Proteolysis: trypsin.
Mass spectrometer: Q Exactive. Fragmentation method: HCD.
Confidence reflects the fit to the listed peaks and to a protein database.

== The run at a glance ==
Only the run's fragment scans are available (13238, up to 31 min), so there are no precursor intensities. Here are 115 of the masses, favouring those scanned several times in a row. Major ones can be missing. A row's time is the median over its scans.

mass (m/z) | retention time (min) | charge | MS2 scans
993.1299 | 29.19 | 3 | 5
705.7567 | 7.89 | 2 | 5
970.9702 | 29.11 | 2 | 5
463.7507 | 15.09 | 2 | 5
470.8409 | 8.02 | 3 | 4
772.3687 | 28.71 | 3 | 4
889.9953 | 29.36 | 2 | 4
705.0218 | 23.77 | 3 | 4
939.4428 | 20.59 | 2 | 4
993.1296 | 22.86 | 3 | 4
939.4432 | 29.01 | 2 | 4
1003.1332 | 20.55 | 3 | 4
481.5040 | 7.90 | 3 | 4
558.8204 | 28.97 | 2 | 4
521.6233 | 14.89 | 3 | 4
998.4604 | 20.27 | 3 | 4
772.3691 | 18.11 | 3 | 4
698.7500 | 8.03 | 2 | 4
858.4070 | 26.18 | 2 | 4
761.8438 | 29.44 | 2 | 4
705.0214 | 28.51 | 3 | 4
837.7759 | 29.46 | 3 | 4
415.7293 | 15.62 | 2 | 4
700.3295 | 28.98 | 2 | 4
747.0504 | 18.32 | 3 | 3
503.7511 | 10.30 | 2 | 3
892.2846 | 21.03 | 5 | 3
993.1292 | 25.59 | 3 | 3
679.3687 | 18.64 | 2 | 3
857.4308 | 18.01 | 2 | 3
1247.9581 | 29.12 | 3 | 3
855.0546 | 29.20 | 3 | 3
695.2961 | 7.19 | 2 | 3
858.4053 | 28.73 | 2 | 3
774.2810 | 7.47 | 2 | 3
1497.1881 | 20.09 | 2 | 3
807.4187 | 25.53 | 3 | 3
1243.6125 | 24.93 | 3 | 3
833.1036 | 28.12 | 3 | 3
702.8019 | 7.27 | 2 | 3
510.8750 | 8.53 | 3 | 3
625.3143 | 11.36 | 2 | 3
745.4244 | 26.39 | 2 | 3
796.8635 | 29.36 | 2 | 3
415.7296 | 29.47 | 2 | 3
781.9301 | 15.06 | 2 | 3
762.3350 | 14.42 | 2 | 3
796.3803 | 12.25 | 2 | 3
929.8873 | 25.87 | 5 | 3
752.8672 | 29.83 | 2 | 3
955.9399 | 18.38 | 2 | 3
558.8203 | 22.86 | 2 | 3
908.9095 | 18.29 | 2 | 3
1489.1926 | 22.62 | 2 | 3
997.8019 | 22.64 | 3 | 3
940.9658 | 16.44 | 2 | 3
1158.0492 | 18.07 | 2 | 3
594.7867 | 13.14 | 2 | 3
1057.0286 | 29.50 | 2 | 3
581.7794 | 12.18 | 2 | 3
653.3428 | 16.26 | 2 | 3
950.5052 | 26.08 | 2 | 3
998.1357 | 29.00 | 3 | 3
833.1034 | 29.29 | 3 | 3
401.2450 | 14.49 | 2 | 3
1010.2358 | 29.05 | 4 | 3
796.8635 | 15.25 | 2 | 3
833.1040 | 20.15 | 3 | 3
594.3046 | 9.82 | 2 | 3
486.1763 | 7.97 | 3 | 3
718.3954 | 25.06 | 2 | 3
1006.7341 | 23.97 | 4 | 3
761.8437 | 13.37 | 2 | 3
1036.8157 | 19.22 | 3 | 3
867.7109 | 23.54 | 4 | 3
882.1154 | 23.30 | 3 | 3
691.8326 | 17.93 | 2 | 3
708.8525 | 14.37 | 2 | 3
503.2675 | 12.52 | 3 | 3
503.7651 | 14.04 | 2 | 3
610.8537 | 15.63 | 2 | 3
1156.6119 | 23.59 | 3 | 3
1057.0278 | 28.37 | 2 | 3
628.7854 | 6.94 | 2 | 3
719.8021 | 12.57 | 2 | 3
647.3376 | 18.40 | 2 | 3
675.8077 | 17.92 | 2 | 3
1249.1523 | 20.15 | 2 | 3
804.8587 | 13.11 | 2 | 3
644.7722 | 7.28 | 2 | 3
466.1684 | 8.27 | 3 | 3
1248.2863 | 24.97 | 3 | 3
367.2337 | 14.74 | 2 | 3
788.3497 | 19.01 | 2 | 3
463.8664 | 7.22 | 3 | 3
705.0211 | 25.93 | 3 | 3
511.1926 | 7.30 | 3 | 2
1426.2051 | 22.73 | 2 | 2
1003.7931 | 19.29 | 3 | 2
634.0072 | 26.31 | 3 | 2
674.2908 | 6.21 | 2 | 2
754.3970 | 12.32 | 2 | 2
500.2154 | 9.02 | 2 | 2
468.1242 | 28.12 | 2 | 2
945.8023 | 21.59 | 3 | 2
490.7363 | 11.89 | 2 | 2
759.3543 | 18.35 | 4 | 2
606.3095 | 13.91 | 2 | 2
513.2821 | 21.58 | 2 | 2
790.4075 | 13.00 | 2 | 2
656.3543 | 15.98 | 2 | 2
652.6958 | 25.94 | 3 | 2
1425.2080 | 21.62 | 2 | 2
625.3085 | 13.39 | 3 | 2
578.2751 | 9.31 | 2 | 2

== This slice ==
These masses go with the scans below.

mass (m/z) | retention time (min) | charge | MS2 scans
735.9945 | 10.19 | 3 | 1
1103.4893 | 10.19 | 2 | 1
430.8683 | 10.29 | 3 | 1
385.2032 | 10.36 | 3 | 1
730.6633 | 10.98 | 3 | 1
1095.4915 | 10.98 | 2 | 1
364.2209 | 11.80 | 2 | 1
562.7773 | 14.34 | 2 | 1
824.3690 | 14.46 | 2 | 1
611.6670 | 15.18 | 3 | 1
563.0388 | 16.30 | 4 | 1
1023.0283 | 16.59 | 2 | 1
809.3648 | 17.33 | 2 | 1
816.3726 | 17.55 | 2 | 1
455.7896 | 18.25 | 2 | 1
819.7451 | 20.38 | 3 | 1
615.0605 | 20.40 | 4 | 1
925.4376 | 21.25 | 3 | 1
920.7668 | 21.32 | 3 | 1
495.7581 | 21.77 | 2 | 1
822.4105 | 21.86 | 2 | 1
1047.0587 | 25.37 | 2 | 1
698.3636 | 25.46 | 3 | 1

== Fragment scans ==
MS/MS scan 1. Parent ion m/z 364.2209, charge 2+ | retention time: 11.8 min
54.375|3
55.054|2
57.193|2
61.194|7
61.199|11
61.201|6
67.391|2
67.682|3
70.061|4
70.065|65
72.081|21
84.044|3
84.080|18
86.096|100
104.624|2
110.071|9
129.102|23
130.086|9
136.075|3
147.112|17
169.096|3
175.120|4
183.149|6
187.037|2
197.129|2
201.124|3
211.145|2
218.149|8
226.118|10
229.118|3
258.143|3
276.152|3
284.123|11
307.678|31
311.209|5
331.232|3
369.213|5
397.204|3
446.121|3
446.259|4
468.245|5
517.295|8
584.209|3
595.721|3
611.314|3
Peak assignments:
ion	m/z
imm(P)	70.065
imm(K-NH3)	84.080
imm(L/I)	86.096
y1-H2O	129.102
y1-NH3	130.086
y1	147.112
internal-PA	169.096
a2	183.149
y2-NH3	201.124
b2	211.145
y2	218.149
internal-DI	229.118
internal-PAD	284.123
y6++	307.678
y3	331.232
a4	369.213
b4	397.204
y4	446.259
internal-PADIA	468.245
y5	517.295
Candidate: LPADIAK
Match confidence: 99%

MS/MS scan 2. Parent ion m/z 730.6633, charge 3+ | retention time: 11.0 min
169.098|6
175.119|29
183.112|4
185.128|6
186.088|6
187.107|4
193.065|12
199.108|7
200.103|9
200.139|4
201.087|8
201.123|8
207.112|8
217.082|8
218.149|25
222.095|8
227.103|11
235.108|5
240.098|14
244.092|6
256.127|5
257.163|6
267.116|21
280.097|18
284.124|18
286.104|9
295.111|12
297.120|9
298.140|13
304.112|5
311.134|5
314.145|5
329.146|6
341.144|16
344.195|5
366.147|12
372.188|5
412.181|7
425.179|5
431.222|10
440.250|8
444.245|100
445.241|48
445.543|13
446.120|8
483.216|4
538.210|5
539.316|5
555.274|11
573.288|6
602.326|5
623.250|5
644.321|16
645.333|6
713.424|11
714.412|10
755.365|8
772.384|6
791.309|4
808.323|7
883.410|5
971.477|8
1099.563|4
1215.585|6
Peak assignments:
ion	m/z
internal-GAA	200.103
y2-H2O	200.139
y2-NH3	201.123
y2	218.149
internal-ADG	244.092
a2	267.116
internal-PAD	284.124
b2	295.111
internal-AEP	298.140
internal-AEQ-H2O	311.134
internal-QGQ	314.145
internal-AEQ	329.146
internal-PADG	341.144
b3	366.147
internal-QPAD	412.181
y4	444.245
internal-PADGAA	483.216
y5-H2O	555.274
y5	573.288
b5	623.250
y6	644.321
y7-NH3	755.365
y7	772.384
b7-NH3	791.309
b7	808.323
y8-NH3	883.410
y9	971.477
Candidate: MYAEQGQPADGAAQQAEPEAK
Match confidence: 99%

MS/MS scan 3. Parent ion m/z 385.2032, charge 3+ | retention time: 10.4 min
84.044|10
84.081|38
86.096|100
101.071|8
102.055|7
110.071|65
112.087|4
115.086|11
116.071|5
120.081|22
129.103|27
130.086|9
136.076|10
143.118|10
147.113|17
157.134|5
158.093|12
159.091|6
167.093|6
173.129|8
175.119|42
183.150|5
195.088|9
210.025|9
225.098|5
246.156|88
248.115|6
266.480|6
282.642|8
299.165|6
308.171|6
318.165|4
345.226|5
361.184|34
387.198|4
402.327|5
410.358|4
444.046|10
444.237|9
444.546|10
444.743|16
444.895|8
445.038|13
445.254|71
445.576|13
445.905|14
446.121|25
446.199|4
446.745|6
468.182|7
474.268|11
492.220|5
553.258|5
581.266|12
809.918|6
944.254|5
Peak assignments:
ion	m/z
imm(L/I)	86.096
imm(H)	110.071
imm(R-NH3)	112.087
a2	143.118
y1-NH3	158.093
internal-GH-CO	167.093
y1	175.119
internal-GH	195.088
internal-HS	225.098
y2	246.156
b3	308.171
y3	361.184
y4	474.268
b5-H2O	492.220
b6	581.266
Candidate: LGHSDAVIDAR
Match confidence: 90%

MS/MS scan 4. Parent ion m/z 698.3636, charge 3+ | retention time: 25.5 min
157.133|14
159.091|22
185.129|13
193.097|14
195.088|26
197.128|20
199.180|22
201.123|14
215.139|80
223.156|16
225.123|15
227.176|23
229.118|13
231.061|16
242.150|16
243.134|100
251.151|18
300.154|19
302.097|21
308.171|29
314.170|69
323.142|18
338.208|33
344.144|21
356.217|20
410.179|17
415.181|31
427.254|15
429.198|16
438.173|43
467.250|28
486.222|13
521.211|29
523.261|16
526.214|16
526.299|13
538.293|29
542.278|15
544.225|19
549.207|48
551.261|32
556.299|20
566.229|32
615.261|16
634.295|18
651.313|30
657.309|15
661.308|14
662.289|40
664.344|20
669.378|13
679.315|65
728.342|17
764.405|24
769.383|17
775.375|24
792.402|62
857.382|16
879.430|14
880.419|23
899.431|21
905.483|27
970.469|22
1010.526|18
Peak assignments:
ion	m/z
y2-H2O	201.123
a2	215.139
b2-H2O	225.123
b2	243.134
internal-ALD	300.154
internal-DDA	302.097
internal-GHI	308.171
internal-LEA	314.170
b3-H2O	338.208
internal-LDD	344.144
b3	356.217
internal-ALDD	415.181
internal-LLEA	427.254
internal-EALD	429.198
internal-DQGH	438.173
b4-H2O	467.250
y5	526.299
b5-H2O	538.293
b5	556.299
b6	669.378
y7	769.383
y8-H2O	879.430
y8-NH3	880.419
b8	899.431
b9	970.469
y9	1010.526
Candidate: ELLEALDDAIIQDQGHILS
Match confidence: 99%

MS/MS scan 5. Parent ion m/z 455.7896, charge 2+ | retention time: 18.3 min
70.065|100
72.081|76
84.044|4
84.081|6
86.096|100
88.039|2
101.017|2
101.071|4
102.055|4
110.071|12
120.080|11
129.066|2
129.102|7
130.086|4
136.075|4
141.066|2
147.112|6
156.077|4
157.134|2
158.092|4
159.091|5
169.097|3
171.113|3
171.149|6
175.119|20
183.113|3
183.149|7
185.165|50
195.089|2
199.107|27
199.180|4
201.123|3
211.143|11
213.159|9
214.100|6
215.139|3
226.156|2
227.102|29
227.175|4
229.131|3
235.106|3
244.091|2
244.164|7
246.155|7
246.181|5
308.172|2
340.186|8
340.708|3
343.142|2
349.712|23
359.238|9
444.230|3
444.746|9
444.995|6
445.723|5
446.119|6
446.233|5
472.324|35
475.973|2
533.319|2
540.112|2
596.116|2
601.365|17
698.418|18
Peak assignments:
ion	m/z
imm(P)	70.065
imm(V)	72.081
imm(E-H2O)	84.044
imm(L/I)	86.096
imm(E)	102.055
y1-NH3	158.092
y1	175.119
internal-LP-CO	183.149
a2	185.165
internal-PE-CO	199.107
internal-LL-CO	199.180
internal-LP	211.143
b2	213.159
internal-PE	227.102
internal-LL	227.175
y2-NH3	229.131
y2	246.155
internal-LPE	340.186
y6-H2O++	340.708
y6++	349.712
y3	359.238
y4	472.324
y5	601.365
y6	698.418
Candidate: VLPELLAR
Match confidence: 99%

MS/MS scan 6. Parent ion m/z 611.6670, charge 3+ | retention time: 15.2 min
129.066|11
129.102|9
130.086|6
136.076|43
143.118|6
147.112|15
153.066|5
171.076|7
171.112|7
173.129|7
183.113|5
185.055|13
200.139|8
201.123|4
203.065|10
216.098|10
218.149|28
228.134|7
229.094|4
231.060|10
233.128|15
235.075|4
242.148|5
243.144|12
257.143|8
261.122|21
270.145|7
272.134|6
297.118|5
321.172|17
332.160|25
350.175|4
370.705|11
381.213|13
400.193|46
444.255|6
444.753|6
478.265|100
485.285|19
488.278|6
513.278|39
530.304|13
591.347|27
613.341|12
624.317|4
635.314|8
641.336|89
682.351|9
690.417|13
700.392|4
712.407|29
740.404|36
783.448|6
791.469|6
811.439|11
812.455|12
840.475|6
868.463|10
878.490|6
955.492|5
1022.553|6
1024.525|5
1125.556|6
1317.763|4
Peak assignments:
ion	m/z
internal-AG	129.066
y1-H2O	129.102
y1-NH3	130.086
imm(Y)	136.076
internal-VA-CO	143.118
y1	147.112
internal-VA	171.112
y2-H2O	200.139
y2-NH3	201.123
internal-AGS	216.098
y2	218.149
internal-QV	228.134
internal-PY-CO	233.128
internal-QI	242.148
b4++	257.143
internal-PY	261.122
b2	272.134
b5++	321.172
internal-PYA	332.160
b6++	370.705
y3	381.213
b3	400.193
y4	478.265
a4	485.285
b4	513.278
y5	591.347
a5	613.341
b5	641.336
y6	690.417
a6	712.407
b6	740.404
a7	783.448
y7	791.469
b7	811.439
b8	868.463
y8	878.490
b9	955.492
y10	1022.553
b10-H2O	1024.525
b11-H2O	1125.556
Candidate: RDQIQVAGSSTVLPYAK
Match confidence: 99%

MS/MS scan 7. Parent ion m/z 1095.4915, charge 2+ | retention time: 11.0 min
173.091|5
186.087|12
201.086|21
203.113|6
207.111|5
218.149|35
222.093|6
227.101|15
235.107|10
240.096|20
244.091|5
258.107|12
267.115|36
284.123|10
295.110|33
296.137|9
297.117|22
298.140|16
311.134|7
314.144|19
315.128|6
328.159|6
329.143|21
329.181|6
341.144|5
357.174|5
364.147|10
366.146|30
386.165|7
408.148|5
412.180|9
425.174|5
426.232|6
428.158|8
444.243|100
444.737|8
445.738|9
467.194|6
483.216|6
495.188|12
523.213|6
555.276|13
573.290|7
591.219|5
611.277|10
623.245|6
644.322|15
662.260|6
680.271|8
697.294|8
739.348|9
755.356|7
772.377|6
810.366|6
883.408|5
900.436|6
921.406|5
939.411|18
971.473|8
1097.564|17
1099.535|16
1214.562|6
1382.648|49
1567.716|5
The same neutral mass as scan 2, at another charge and at about the same time. Shared peaks include that scan's b3, b5, y2, y4, y5, y6, y7 and y9.
Peak assignments:
ion	m/z
internal-AE-CO	173.091
internal-QG	186.087
internal-AE	201.086
internal-YA-CO	207.111
y2	218.149
internal-EP	227.101
internal-YA	235.107
internal-EQ-H2O	240.096
internal-ADG	244.091
internal-EQ	258.107
a2	267.115
internal-PAD	284.123
b2	295.110
internal-EQG-H2O	297.117
internal-AEP	298.140
internal-AEQ-H2O	311.134
internal-QGQ	314.144
internal-EQG	315.128
internal-AQQ	328.159
internal-AEQ	329.143
y3-H2O	329.181
internal-PADG	341.144
internal-YAE	364.147
b3	366.146
internal-AEQG	386.165
internal-QPAD	412.180
y4-H2O	426.232
y4	444.243
a4	467.194
internal-PADGAA	483.216
b4	495.188
y5-H2O	555.276
y5	573.290
b5	623.245
y6	644.322
b6-H2O	662.260
b6	680.271
y7-NH3	755.356
y7	772.377
y8-NH3	883.408
y8	900.436
y9	971.473
y11	1099.535
y12	1214.562
y14	1382.648
y16	1567.716
Candidate: MYAEQGQPADGAAQQAEPEAK
Match confidence: 99%

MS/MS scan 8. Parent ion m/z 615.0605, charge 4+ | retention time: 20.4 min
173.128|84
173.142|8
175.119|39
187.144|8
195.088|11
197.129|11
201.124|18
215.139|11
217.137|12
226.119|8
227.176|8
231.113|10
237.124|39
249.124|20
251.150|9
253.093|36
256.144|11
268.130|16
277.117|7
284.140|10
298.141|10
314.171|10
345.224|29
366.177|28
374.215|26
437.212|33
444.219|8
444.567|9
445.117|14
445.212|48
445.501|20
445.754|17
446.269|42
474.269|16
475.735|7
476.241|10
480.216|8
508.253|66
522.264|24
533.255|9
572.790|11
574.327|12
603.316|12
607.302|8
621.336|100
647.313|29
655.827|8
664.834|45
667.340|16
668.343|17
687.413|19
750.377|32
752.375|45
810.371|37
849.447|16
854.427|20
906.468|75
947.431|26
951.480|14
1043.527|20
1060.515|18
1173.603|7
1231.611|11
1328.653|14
Peak assignments:
ion	m/z
y1	175.119
internal-IT-CO	187.144
internal-HG	195.088
internal-IT-H2O	197.129
internal-IT	215.139
internal-FE-CO	249.124
internal-HL	251.150
b2	253.093
internal-FE	277.117
y3	345.224
b3	366.177
b4	437.212
y4	474.269
internal-PSTHG	480.216
b5	508.253
y9++	522.264
y10++	572.790
y5	603.316
y11-H2O++	607.302
b6	621.336
y12-H2O++	655.827
y12++	664.834
y6	750.377
b7	752.375
y7	849.447
b16++	854.427
y8	906.468
y9	1043.527
y11	1231.611
y12	1328.653
Candidate: DHLAALMITYPSTHGVFEEGIR
Match confidence: 99%

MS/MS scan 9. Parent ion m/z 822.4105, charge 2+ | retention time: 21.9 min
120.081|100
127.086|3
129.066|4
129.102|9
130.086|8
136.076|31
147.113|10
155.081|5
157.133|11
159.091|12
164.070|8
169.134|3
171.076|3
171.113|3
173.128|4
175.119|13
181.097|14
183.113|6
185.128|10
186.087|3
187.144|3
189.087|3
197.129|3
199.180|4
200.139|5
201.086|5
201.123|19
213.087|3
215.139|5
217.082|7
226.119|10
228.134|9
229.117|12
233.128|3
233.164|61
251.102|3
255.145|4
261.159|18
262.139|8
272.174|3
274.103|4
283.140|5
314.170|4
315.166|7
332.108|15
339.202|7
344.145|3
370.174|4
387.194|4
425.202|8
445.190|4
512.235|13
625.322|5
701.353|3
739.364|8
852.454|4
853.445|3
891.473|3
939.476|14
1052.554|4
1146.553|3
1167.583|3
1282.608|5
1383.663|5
Peak assignments:
ion	m/z
imm(F)	120.081
y1-H2O	129.102
y1-NH3	130.086
imm(Y)	136.076
y1	147.113
internal-LS-CO	173.128
internal-LS-H2O	183.113
internal-LT-CO	187.144
internal-TD-CO	189.087
internal-LT-H2O	197.129
internal-LN-CO	200.139
internal-LS	201.123
internal-LT	215.139
internal-TD	217.082
internal-LN	228.134
internal-DL	229.117
a2	233.164
internal-SY	251.102
b2	261.159
y2	262.139
internal-SLN	315.166
internal-TDD	332.108
internal-DDL	344.145
y3	425.202
internal-LTDD	445.190
y4	512.235
y5	625.322
y6	739.364
y7	852.454
y8	939.476
y9	1052.554
y10	1167.583
y11	1282.608
y12	1383.663
Candidate: FLTDDLSLNLSYDK
Match confidence: 99%

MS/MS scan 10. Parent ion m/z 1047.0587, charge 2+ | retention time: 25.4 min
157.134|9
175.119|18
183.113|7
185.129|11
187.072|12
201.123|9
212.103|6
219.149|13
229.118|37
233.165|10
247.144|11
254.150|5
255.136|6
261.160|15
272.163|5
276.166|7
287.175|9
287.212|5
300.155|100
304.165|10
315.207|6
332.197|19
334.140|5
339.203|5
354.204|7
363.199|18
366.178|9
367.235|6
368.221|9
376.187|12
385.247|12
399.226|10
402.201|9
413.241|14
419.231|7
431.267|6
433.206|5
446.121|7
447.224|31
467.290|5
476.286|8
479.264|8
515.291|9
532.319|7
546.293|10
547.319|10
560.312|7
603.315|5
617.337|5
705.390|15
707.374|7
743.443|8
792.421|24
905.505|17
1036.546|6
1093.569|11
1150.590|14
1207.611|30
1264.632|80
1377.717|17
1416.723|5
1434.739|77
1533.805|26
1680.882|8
Peak assignments:
ion	m/z
internal-AL-CO	157.134
y1	175.119
internal-AL	185.129
internal-DA	187.072
a2	201.123
internal-FV-CO	219.149
b2	229.118
internal-LF-CO	233.165
internal-FV	247.144
internal-LF	261.160
a3	272.163
y2	276.166
b3	300.155
internal-FVG	304.165
internal-ALF	332.197
y3	363.199
a4	385.247
b4	413.241
internal-ALFV	431.267
internal-DALF	447.224
y4	476.286
y5	547.319
b5	560.312
y7	705.390
y8	792.421
y9	905.505
y10	1036.546
y11	1093.569
y12	1150.590
y13	1207.611
y14	1264.632
y15	1377.717
y16-H2O	1416.723
y16	1434.739
y17	1533.805
y18	1680.882
Candidate: LDALFVGLGGGGMLSGTALSTR
Match confidence: 99%

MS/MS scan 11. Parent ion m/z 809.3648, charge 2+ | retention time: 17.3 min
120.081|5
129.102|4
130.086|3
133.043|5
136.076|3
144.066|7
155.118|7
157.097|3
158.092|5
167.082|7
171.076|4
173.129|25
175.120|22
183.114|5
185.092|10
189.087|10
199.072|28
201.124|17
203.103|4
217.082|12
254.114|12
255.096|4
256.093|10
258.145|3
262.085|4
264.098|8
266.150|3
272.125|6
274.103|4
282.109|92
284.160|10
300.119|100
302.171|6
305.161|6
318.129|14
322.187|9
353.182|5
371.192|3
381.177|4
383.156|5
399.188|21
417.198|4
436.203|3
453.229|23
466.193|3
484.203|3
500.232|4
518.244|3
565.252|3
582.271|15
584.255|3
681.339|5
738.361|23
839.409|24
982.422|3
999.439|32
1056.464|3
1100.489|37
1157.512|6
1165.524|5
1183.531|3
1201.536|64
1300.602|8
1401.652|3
Peak assignments:
ion	m/z
imm(F)	120.081
internal-GV-CO	129.102
imm(C(cam))	133.043
internal-GV	157.097
y1-NH3	158.092
internal-TV-CO	173.129
y1	175.120
internal-TV-H2O	183.114
internal-TT-H2O	185.092
a2	189.087
b2-H2O	199.072
internal-TV	201.124
internal-TT	203.103
b2	217.082
internal-TGV	258.145
internal-TC(cam)	262.085
internal-TTV-H2O	284.160
b3-H2O	300.119
internal-TTV	302.171
y2-NH3	305.161
b3	318.129
y2	322.187
b4-H2O	399.188
b4	417.198
y3-NH3	436.203
y3	453.229
b5	518.244
y4	582.271
y5	681.339
y6	738.361
y7	839.409
y8-NH3	982.422
y8	999.439
y9	1100.489
y10-H2O	1183.531
y10	1201.536
y11	1300.602
y12	1401.652
Candidate: DTTVTTC(cam)TGVEMFR
Match confidence: 99%

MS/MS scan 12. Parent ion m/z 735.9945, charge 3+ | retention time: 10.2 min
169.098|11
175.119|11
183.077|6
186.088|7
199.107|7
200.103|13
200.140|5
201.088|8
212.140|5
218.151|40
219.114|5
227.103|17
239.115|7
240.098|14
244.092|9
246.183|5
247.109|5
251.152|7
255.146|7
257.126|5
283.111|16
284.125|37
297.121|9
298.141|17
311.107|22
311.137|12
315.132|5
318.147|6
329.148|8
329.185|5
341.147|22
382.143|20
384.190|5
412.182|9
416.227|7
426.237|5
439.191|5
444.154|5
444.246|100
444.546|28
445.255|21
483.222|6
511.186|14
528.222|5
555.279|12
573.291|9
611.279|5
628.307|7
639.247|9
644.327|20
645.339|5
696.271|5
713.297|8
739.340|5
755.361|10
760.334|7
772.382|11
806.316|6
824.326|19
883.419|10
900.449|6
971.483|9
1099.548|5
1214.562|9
Relative to scan 7, this peptide measures about 15.99 Da heavier. Shared peaks include that scan's y4, y5, y6, y7, y8, y9, y11 and y12. Moved by the same mass: that scan's b2 to 311.107, b3 to 382.143, b4 to 511.186, b5 to 639.247, b6 to 696.271.
Peak assignments:
ion	m/z
internal-PA	169.098
internal-AE-H2O	183.077
internal-QG	186.088
internal-EP-CO	199.107
internal-AQ	200.103
y2-H2O	200.140
internal-AE	201.088
y2	218.151
internal-EP	227.103
internal-ADG	244.092
b2-CH4SO	247.109
internal-QQ	257.126
a2	283.111
internal-PAD	284.125
internal-EQG-H2O	297.121
internal-AEP	298.141
b2	311.107
internal-AEQ-H2O	311.137
internal-EQG	315.132
b3-CH4SO	318.147
internal-AEQ	329.148
y3-H2O	329.185
internal-PADG	341.147
b3	382.143
internal-QPAD	412.182
y4-H2O	426.237
y4	444.246
internal-PADGAA	483.222
b4	511.186
y5-H2O	555.279
y5	573.291
b5	639.247
y6	644.327
b6	696.271
y7-NH3	755.361
y7	772.382
b7-H2O	806.316
b7	824.326
y8-NH3	883.419
y8	900.449
y9	971.483
y11	1099.548
y12	1214.562
Candidate: M(ox)YAEQGQPADGAAQQAEPEAK
Match confidence: 99%

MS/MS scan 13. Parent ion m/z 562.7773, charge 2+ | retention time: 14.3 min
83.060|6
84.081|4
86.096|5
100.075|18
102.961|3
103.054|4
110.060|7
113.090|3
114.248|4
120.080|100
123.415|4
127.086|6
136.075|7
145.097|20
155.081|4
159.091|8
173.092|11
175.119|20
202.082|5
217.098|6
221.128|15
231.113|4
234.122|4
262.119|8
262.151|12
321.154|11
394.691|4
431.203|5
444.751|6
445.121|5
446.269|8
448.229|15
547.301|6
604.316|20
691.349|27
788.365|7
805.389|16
Peak assignments:
ion	m/z
imm(F)	120.080
a2	145.097
b2-H2O	155.081
imm(W)	159.091
b2	173.092
y1	175.119
internal-NS	202.082
internal-FN-CO	234.122
internal-FN	262.119
y2	262.151
y7-NH3++	394.691
y3-NH3	431.203
y3	448.229
y4	547.301
y5	604.316
y6	691.349
y7-NH3	788.365
y7	805.389
Candidate: ATFNSGVWSR
Match confidence: 99%

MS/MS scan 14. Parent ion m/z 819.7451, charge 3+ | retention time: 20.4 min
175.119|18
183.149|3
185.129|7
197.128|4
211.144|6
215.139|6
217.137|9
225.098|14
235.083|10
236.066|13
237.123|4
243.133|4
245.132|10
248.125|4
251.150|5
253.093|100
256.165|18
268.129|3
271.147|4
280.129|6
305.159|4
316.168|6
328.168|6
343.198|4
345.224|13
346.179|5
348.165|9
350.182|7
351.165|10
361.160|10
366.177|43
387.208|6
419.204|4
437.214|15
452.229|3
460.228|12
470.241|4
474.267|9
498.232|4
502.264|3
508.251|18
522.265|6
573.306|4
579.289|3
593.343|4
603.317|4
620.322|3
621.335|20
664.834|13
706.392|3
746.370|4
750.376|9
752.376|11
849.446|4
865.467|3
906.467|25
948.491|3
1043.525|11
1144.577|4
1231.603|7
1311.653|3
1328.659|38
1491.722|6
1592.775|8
Same neutral mass as scan 8, in a different charge state and at about the same time. The peaks in common include that scan's y6, y7, y8, y9, y9++, y11, y12 and y12++.
Peak assignments:
ion	m/z
y1	175.119
internal-LA	185.129
internal-IT-H2O	197.128
internal-IT	215.139
internal-LM-CO	217.137
a2	225.098
b2-H2O	235.083
internal-LM	245.132
internal-HL	251.150
b2	253.093
internal-LAA	256.165
internal-ALM	316.168
internal-MIT-H2O	328.168
y3	345.224
internal-MIT	346.179
b3-H2O	348.165
b3	366.177
internal-AALM	387.208
b4-H2O	419.204
b4	437.214
y4	474.267
b5	508.251
y9++	522.265
internal-PSTHGV	579.289
a6	593.343
b6	621.335
y12++	664.834
y13++	746.370
y6	750.376
b7	752.376
y7	849.446
b8	865.467
y8	906.467
b9-H2O	948.491
y9	1043.525
y10	1144.577
y11	1231.603
y12	1328.659
y13	1491.722
y14	1592.775
Candidate: DHLAALMITYPSTHGVFEEGIR
Match confidence: 99%

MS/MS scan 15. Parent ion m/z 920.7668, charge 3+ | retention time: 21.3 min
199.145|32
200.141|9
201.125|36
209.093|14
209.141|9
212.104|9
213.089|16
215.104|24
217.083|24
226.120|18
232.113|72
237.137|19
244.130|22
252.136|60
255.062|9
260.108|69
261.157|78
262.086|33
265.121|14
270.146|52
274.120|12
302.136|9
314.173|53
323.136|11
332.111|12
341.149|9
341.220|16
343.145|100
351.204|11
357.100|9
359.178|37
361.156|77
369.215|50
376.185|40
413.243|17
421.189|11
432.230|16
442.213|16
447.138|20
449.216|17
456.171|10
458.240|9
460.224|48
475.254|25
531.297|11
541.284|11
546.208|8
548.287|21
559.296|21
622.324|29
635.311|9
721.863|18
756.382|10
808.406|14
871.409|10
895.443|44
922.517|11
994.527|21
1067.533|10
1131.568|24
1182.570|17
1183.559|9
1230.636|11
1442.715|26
Peak assignments:
ion	m/z
internal-VV	199.145
b2	201.125
internal-VH-CO	209.141
internal-DP	213.089
internal-VD	215.104
internal-SE	217.083
internal-C(cam)V-CO	232.113
internal-VH	237.137
y2-NH3	244.130
internal-C(cam)V	260.108
y2	261.157
internal-TC(cam)	262.086
internal-SW	274.120
internal-DVS	302.136
internal-VVD	314.173
internal-SED	332.111
b3-H2O	343.145
internal-C(cam)VV	359.178
b3	361.156
y3	376.185
internal-VVVD	413.243
internal-SWF	421.189
a4	432.230
b4-H2O	442.213
internal-SEDD	447.138
internal-PDVH	449.216
b4	460.224
y4	475.254
a5	531.297
b5-H2O	541.284
internal-PDVHV	548.287
b5	559.296
y5	622.324
y12++	721.863
y6	808.406
y7	895.443
y9	1131.568
y10	1230.636
y12	1442.715
Candidate: VTC(cam)VVVDVSEDDPDVHVSWFVDNK
Match confidence: 99%

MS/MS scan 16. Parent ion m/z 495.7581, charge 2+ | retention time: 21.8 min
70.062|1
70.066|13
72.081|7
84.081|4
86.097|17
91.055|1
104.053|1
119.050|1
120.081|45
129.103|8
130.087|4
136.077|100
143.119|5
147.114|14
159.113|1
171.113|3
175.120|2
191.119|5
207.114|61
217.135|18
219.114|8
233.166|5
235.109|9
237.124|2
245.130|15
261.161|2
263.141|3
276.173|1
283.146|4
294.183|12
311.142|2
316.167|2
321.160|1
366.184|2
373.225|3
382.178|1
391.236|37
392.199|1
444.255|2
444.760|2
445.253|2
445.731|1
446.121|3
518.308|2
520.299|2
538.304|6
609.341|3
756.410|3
Peak assignments:
ion	m/z
imm(P)	70.066
imm(K-NH3)	84.081
imm(F)	120.081
y1-H2O	129.103
y1-NH3	130.087
imm(Y)	136.077
y1	147.114
internal-FA-CO	191.119
a2	207.114
internal-FP-CO	217.135
internal-FA	219.114
b2	235.109
internal-FP	245.130
y2-H2O	276.173
internal-YF-CO	283.146
y2	294.183
internal-YF	311.142
internal-AFP	316.167
internal-FAF	366.184
y3-H2O	373.225
b3	382.178
y3	391.236
internal-FPF	392.199
y4-H2O	520.299
y4	538.304
y5	609.341
y6	756.410
Candidate: AYFAFPFK
Match confidence: 99%

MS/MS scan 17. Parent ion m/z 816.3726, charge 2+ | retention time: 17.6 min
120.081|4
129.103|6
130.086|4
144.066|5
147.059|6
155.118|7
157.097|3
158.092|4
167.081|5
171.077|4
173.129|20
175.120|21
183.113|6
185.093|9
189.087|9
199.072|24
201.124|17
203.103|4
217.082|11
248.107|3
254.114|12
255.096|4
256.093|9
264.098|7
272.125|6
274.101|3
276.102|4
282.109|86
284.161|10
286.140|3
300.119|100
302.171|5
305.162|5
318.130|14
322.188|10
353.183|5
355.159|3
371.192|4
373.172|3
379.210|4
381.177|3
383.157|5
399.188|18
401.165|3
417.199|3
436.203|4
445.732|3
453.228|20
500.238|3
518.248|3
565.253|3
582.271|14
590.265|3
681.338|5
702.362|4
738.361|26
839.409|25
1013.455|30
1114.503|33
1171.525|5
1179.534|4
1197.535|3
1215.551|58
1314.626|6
Against scan 11, the neutral mass is about 14.02 Da heavier. The peaks in common include scan 11's b5, y1, y2, y3, y4, y5, y6 and y7. Moved by the same mass: that scan's y8 to 1013.455, y9 to 1114.503, y10 to 1215.551, y11 to 1314.626.
Peak assignments:
ion	m/z
imm(F)	120.081
internal-GV-CO	129.103
internal-GV	157.097
y1-NH3	158.092
internal-TV-CO	173.129
y1	175.120
internal-TV-H2O	183.113
internal-TT-H2O	185.093
a2	189.087
b2-H2O	199.072
internal-TV	201.124
internal-TT	203.103
b2	217.082
internal-TC(pam)-CO	248.107
internal-TC(pam)	276.102
internal-TTV-H2O	284.161
internal-GVE	286.140
b3-H2O	300.119
internal-TTV	302.171
y2-NH3	305.162
b3	318.130
y2	322.188
b4-H2O	399.188
b4	417.199
y3-NH3	436.203
y3	453.228
b5-H2O	500.238
b5	518.248
y4	582.271
y5	681.338
y6	738.361
y7	839.409
y8	1013.455
y9	1114.503
y10-H2O	1197.535
y10	1215.551
y11	1314.626
Candidate: DTTVTTC(pam)TGVEMFR
Match confidence: 90%

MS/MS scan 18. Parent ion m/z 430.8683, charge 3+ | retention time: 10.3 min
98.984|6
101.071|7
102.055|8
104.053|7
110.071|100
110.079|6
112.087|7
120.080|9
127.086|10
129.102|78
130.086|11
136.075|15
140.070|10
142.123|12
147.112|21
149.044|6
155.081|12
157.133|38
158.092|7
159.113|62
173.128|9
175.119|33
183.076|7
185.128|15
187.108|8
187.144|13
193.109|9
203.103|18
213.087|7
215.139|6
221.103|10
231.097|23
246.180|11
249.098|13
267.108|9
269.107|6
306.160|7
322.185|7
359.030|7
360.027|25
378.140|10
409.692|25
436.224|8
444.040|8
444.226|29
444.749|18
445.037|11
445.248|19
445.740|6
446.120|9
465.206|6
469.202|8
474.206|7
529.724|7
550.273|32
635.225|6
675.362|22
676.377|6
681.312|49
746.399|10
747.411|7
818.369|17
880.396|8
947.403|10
Peak assignments:
ion	m/z
imm(E)	102.055
imm(M)	104.053
imm(H)	110.071
imm(R-NH3)	112.087
imm(F)	120.080
y1-NH3	158.092
y1	175.119
a2	187.144
b2	215.139
y2	322.185
y6++	409.692
y3	436.224
y7-H2O++	465.206
y7++	474.206
y8-H2O++	529.724
y4	550.273
y5	681.312
y6	818.369
y7	947.403
Candidate: ITEEHMNNFR
Match confidence: 99%

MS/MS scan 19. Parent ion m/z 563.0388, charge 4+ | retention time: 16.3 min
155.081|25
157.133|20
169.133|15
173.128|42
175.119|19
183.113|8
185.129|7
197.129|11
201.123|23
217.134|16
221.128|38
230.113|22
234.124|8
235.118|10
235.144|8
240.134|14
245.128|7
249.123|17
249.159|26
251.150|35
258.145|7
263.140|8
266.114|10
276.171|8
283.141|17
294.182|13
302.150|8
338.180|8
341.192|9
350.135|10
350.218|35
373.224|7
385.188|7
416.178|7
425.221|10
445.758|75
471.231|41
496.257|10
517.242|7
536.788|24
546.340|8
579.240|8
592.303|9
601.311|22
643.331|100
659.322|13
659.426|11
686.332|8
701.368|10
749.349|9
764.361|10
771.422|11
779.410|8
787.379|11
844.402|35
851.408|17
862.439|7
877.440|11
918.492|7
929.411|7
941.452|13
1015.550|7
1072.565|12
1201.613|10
Peak assignments:
ion	m/z
y1	175.119
b2	230.113
internal-GVT-H2O	240.134
internal-GVT	258.145
b3-H2O	283.141
internal-GPF	302.150
y2	338.180
internal-ADY	350.135
internal-PFK	373.224
b4	416.178
y9++	536.788
b5	579.240
y10-H2O++	592.303
y10++	601.311
y5	643.331
y12++	701.368
b7	749.349
y6	771.422
y14++	779.410
y7	918.492
y8	1015.550
y9	1072.565
y10	1201.613
Candidate: TQADYIGVTVEGPFKPHAYR
Match confidence: 99%
Probable second peptide in the scan: LHVPVLVNEDMVGHK [z=3] - b2 251.150, y3 341.192, b3 350.218, b5 546.340, b6 659.426, y6 686.332, y8 929.411

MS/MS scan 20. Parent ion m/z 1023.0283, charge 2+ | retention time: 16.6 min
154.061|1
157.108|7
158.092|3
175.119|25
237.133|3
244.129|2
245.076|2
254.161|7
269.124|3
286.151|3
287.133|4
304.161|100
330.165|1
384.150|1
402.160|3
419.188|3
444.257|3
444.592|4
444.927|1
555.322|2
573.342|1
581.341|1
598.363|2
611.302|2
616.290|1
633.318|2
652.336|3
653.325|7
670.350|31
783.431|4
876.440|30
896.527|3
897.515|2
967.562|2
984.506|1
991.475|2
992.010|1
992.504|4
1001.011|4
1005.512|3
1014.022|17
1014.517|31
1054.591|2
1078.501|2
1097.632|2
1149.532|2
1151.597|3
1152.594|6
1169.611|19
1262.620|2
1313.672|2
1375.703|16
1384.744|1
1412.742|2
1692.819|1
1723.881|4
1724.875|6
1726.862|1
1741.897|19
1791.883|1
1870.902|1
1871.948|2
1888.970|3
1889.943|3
Peak assignments: nothing assigned
Candidate: unidentified

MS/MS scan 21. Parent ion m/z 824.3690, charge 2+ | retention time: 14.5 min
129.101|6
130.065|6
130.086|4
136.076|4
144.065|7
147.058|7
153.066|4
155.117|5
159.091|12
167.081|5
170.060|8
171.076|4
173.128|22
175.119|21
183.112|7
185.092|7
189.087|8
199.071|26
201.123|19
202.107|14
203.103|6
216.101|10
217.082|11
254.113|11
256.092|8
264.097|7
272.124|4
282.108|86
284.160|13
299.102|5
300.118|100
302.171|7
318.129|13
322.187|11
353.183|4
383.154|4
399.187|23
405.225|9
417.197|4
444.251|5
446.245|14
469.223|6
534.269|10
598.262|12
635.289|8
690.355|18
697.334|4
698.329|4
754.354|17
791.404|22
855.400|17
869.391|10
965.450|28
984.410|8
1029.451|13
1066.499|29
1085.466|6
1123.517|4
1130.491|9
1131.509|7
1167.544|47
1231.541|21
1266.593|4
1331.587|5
Against scan 17, this peptide measures about 15.99 Da heavier. Recurring here: scan 17's b2, b3, b4, y1 and y2. Moved by the same mass: that scan's y3 to 469.223, y4 to 598.262, y5 to 697.334, y6 to 754.354, y7 to 855.400.
Peak assignments:
ion	m/z
y1	175.119
a2	189.087
b2-H2O	199.071
b2	217.082
internal-TTV-H2O	284.160
b3-H2O	300.118
internal-TTV	302.171
b3	318.129
y2	322.187
b4-H2O	399.187
y3-CH4SO	405.225
b4	417.197
y3	469.223
y4-CH4SO	534.269
y4	598.262
y6-CH4SO	690.355
y5	697.334
y6	754.354
y7-CH4SO	791.404
y7	855.400
y8-CH4SO	965.450
y8	1029.451
y9-CH4SO	1066.499
y9	1130.491
y10-CH4SO	1167.544
y10	1231.541
Candidate: DTTVTTC(pam)TGVEM(ox)FR
Match confidence: 90%

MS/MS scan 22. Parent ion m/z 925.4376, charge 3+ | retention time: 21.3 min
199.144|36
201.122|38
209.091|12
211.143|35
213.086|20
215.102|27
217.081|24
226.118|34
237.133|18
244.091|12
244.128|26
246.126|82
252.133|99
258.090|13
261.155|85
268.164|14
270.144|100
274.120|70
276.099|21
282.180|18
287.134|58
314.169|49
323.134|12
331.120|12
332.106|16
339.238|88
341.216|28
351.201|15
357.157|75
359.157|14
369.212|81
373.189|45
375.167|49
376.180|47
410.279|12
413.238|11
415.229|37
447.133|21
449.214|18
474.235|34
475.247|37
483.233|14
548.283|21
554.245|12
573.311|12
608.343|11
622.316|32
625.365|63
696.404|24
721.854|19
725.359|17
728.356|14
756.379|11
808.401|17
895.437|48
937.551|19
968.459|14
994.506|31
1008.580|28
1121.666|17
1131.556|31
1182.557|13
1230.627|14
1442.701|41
Compared with scan 15, the neutral mass is about 14.01 Da heavier. Shared peaks include scan 15's y4, y5, y6, y7, y9, y10, y12 and y12++. Moved by the same mass: scan 15's b3 to 375.167, b4 to 474.235, b5 to 573.311.
Peak assignments:
ion	m/z
b2	201.122
y2-NH3	244.128
y2	261.155
internal-VVD	314.169
internal-SED	332.106
b3-H2O	357.157
y3-NH3	359.157
internal-C(pam)VV	373.189
b3	375.167
y3	376.180
internal-VVVD	413.238
internal-SEDD	447.133
internal-PDVH	449.214
b4	474.235
y4	475.247
internal-PDVHV	548.283
b5	573.311
y5	622.316
y12++	721.854
y6	808.401
y7	895.437
y8	994.506
y9	1131.556
y10	1230.627
y12	1442.701
Candidate: VTC(pam)VVVDVSEDDPDVHVSWFVDNK
Match confidence: 90%

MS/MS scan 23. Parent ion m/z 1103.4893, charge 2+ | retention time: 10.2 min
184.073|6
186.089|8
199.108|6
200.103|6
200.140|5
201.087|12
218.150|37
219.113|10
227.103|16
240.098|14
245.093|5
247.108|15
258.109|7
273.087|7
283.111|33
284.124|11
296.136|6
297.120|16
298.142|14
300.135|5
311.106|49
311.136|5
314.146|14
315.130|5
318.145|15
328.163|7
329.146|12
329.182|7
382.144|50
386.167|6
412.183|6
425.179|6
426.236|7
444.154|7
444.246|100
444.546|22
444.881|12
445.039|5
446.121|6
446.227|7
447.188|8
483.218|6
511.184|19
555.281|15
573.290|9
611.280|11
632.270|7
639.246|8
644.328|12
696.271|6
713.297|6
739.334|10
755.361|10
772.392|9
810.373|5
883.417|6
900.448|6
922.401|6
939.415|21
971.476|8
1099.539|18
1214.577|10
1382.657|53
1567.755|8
Same neutral mass as scan 12, in a different charge state and at about the same time. Recurring here: scan 12's y4, y5, y6, y7, y8, y9, y11 and y12.
Peak assignments:
ion	m/z
internal-QG	186.089
internal-EP-CO	199.108
internal-AQ	200.103
y2-H2O	200.140
internal-AE	201.087
y2	218.150
internal-EP	227.103
internal-EQ-H2O	240.098
b2-CH4SO	247.108
internal-EQ	258.109
a2	283.111
internal-PAD	284.124
internal-EQG-H2O	297.120
internal-AEP	298.142
b2	311.106
internal-AEQ-H2O	311.136
internal-QGQ	314.146
internal-EQG	315.130
b3-CH4SO	318.145
internal-AQQ	328.163
internal-AEQ	329.146
y3-H2O	329.182
b3	382.144
internal-AEQG	386.167
internal-QPAD	412.183
y4-H2O	426.236
y4	444.246
b4-CH4SO	447.188
internal-PADGAA	483.218
b4	511.184
y5-H2O	555.281
y5	573.290
b6-CH4SO	632.270
b5	639.246
y6	644.328
b6	696.271
y7-NH3	755.361
y7	772.392
y8-NH3	883.417
y8	900.448
y9	971.476
y11	1099.539
y12	1214.577
y14	1382.657
y16	1567.755
Candidate: M(ox)YAEQGQPADGAAQQAEPEAK
Match confidence: 99%

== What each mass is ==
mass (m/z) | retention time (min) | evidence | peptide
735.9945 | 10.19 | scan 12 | M(ox)YAEQGQPADGAAQQAEPEAK
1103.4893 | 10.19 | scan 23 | M(ox)YAEQGQPADGAAQQAEPEAK
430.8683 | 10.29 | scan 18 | ITEEHMNNFR
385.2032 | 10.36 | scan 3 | LGHSDAVIDAR
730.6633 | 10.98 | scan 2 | MYAEQGQPADGAAQQAEPEAK
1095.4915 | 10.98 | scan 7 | MYAEQGQPADGAAQQAEPEAK
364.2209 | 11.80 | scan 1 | LPADIAK
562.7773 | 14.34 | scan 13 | ATFNSGVWSR
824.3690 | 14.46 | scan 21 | DTTVTTC(pam)TGVEM(ox)FR
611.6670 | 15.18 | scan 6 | RDQIQVAGSSTVLPYAK
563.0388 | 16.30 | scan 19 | TQADYIGVTVEGPFKPHAYR
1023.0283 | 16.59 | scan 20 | unlabelled
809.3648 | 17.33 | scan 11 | DTTVTTC(cam)TGVEMFR
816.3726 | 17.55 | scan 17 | DTTVTTC(pam)TGVEMFR
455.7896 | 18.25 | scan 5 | VLPELLAR
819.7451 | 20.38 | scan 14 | DHLAALMITYPSTHGVFEEGIR
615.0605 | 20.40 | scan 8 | DHLAALMITYPSTHGVFEEGIR
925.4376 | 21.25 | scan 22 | VTC(pam)VVVDVSEDDPDVHVSWFVDNK
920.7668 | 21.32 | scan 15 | VTC(cam)VVVDVSEDDPDVHVSWFVDNK
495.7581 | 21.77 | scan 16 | AYFAFPFK
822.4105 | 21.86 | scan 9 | FLTDDLSLNLSYDK
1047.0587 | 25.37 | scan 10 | LDALFVGLGGGGMLSGTALSTR
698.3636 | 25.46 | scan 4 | ELLEALDDAIIQDQGHILS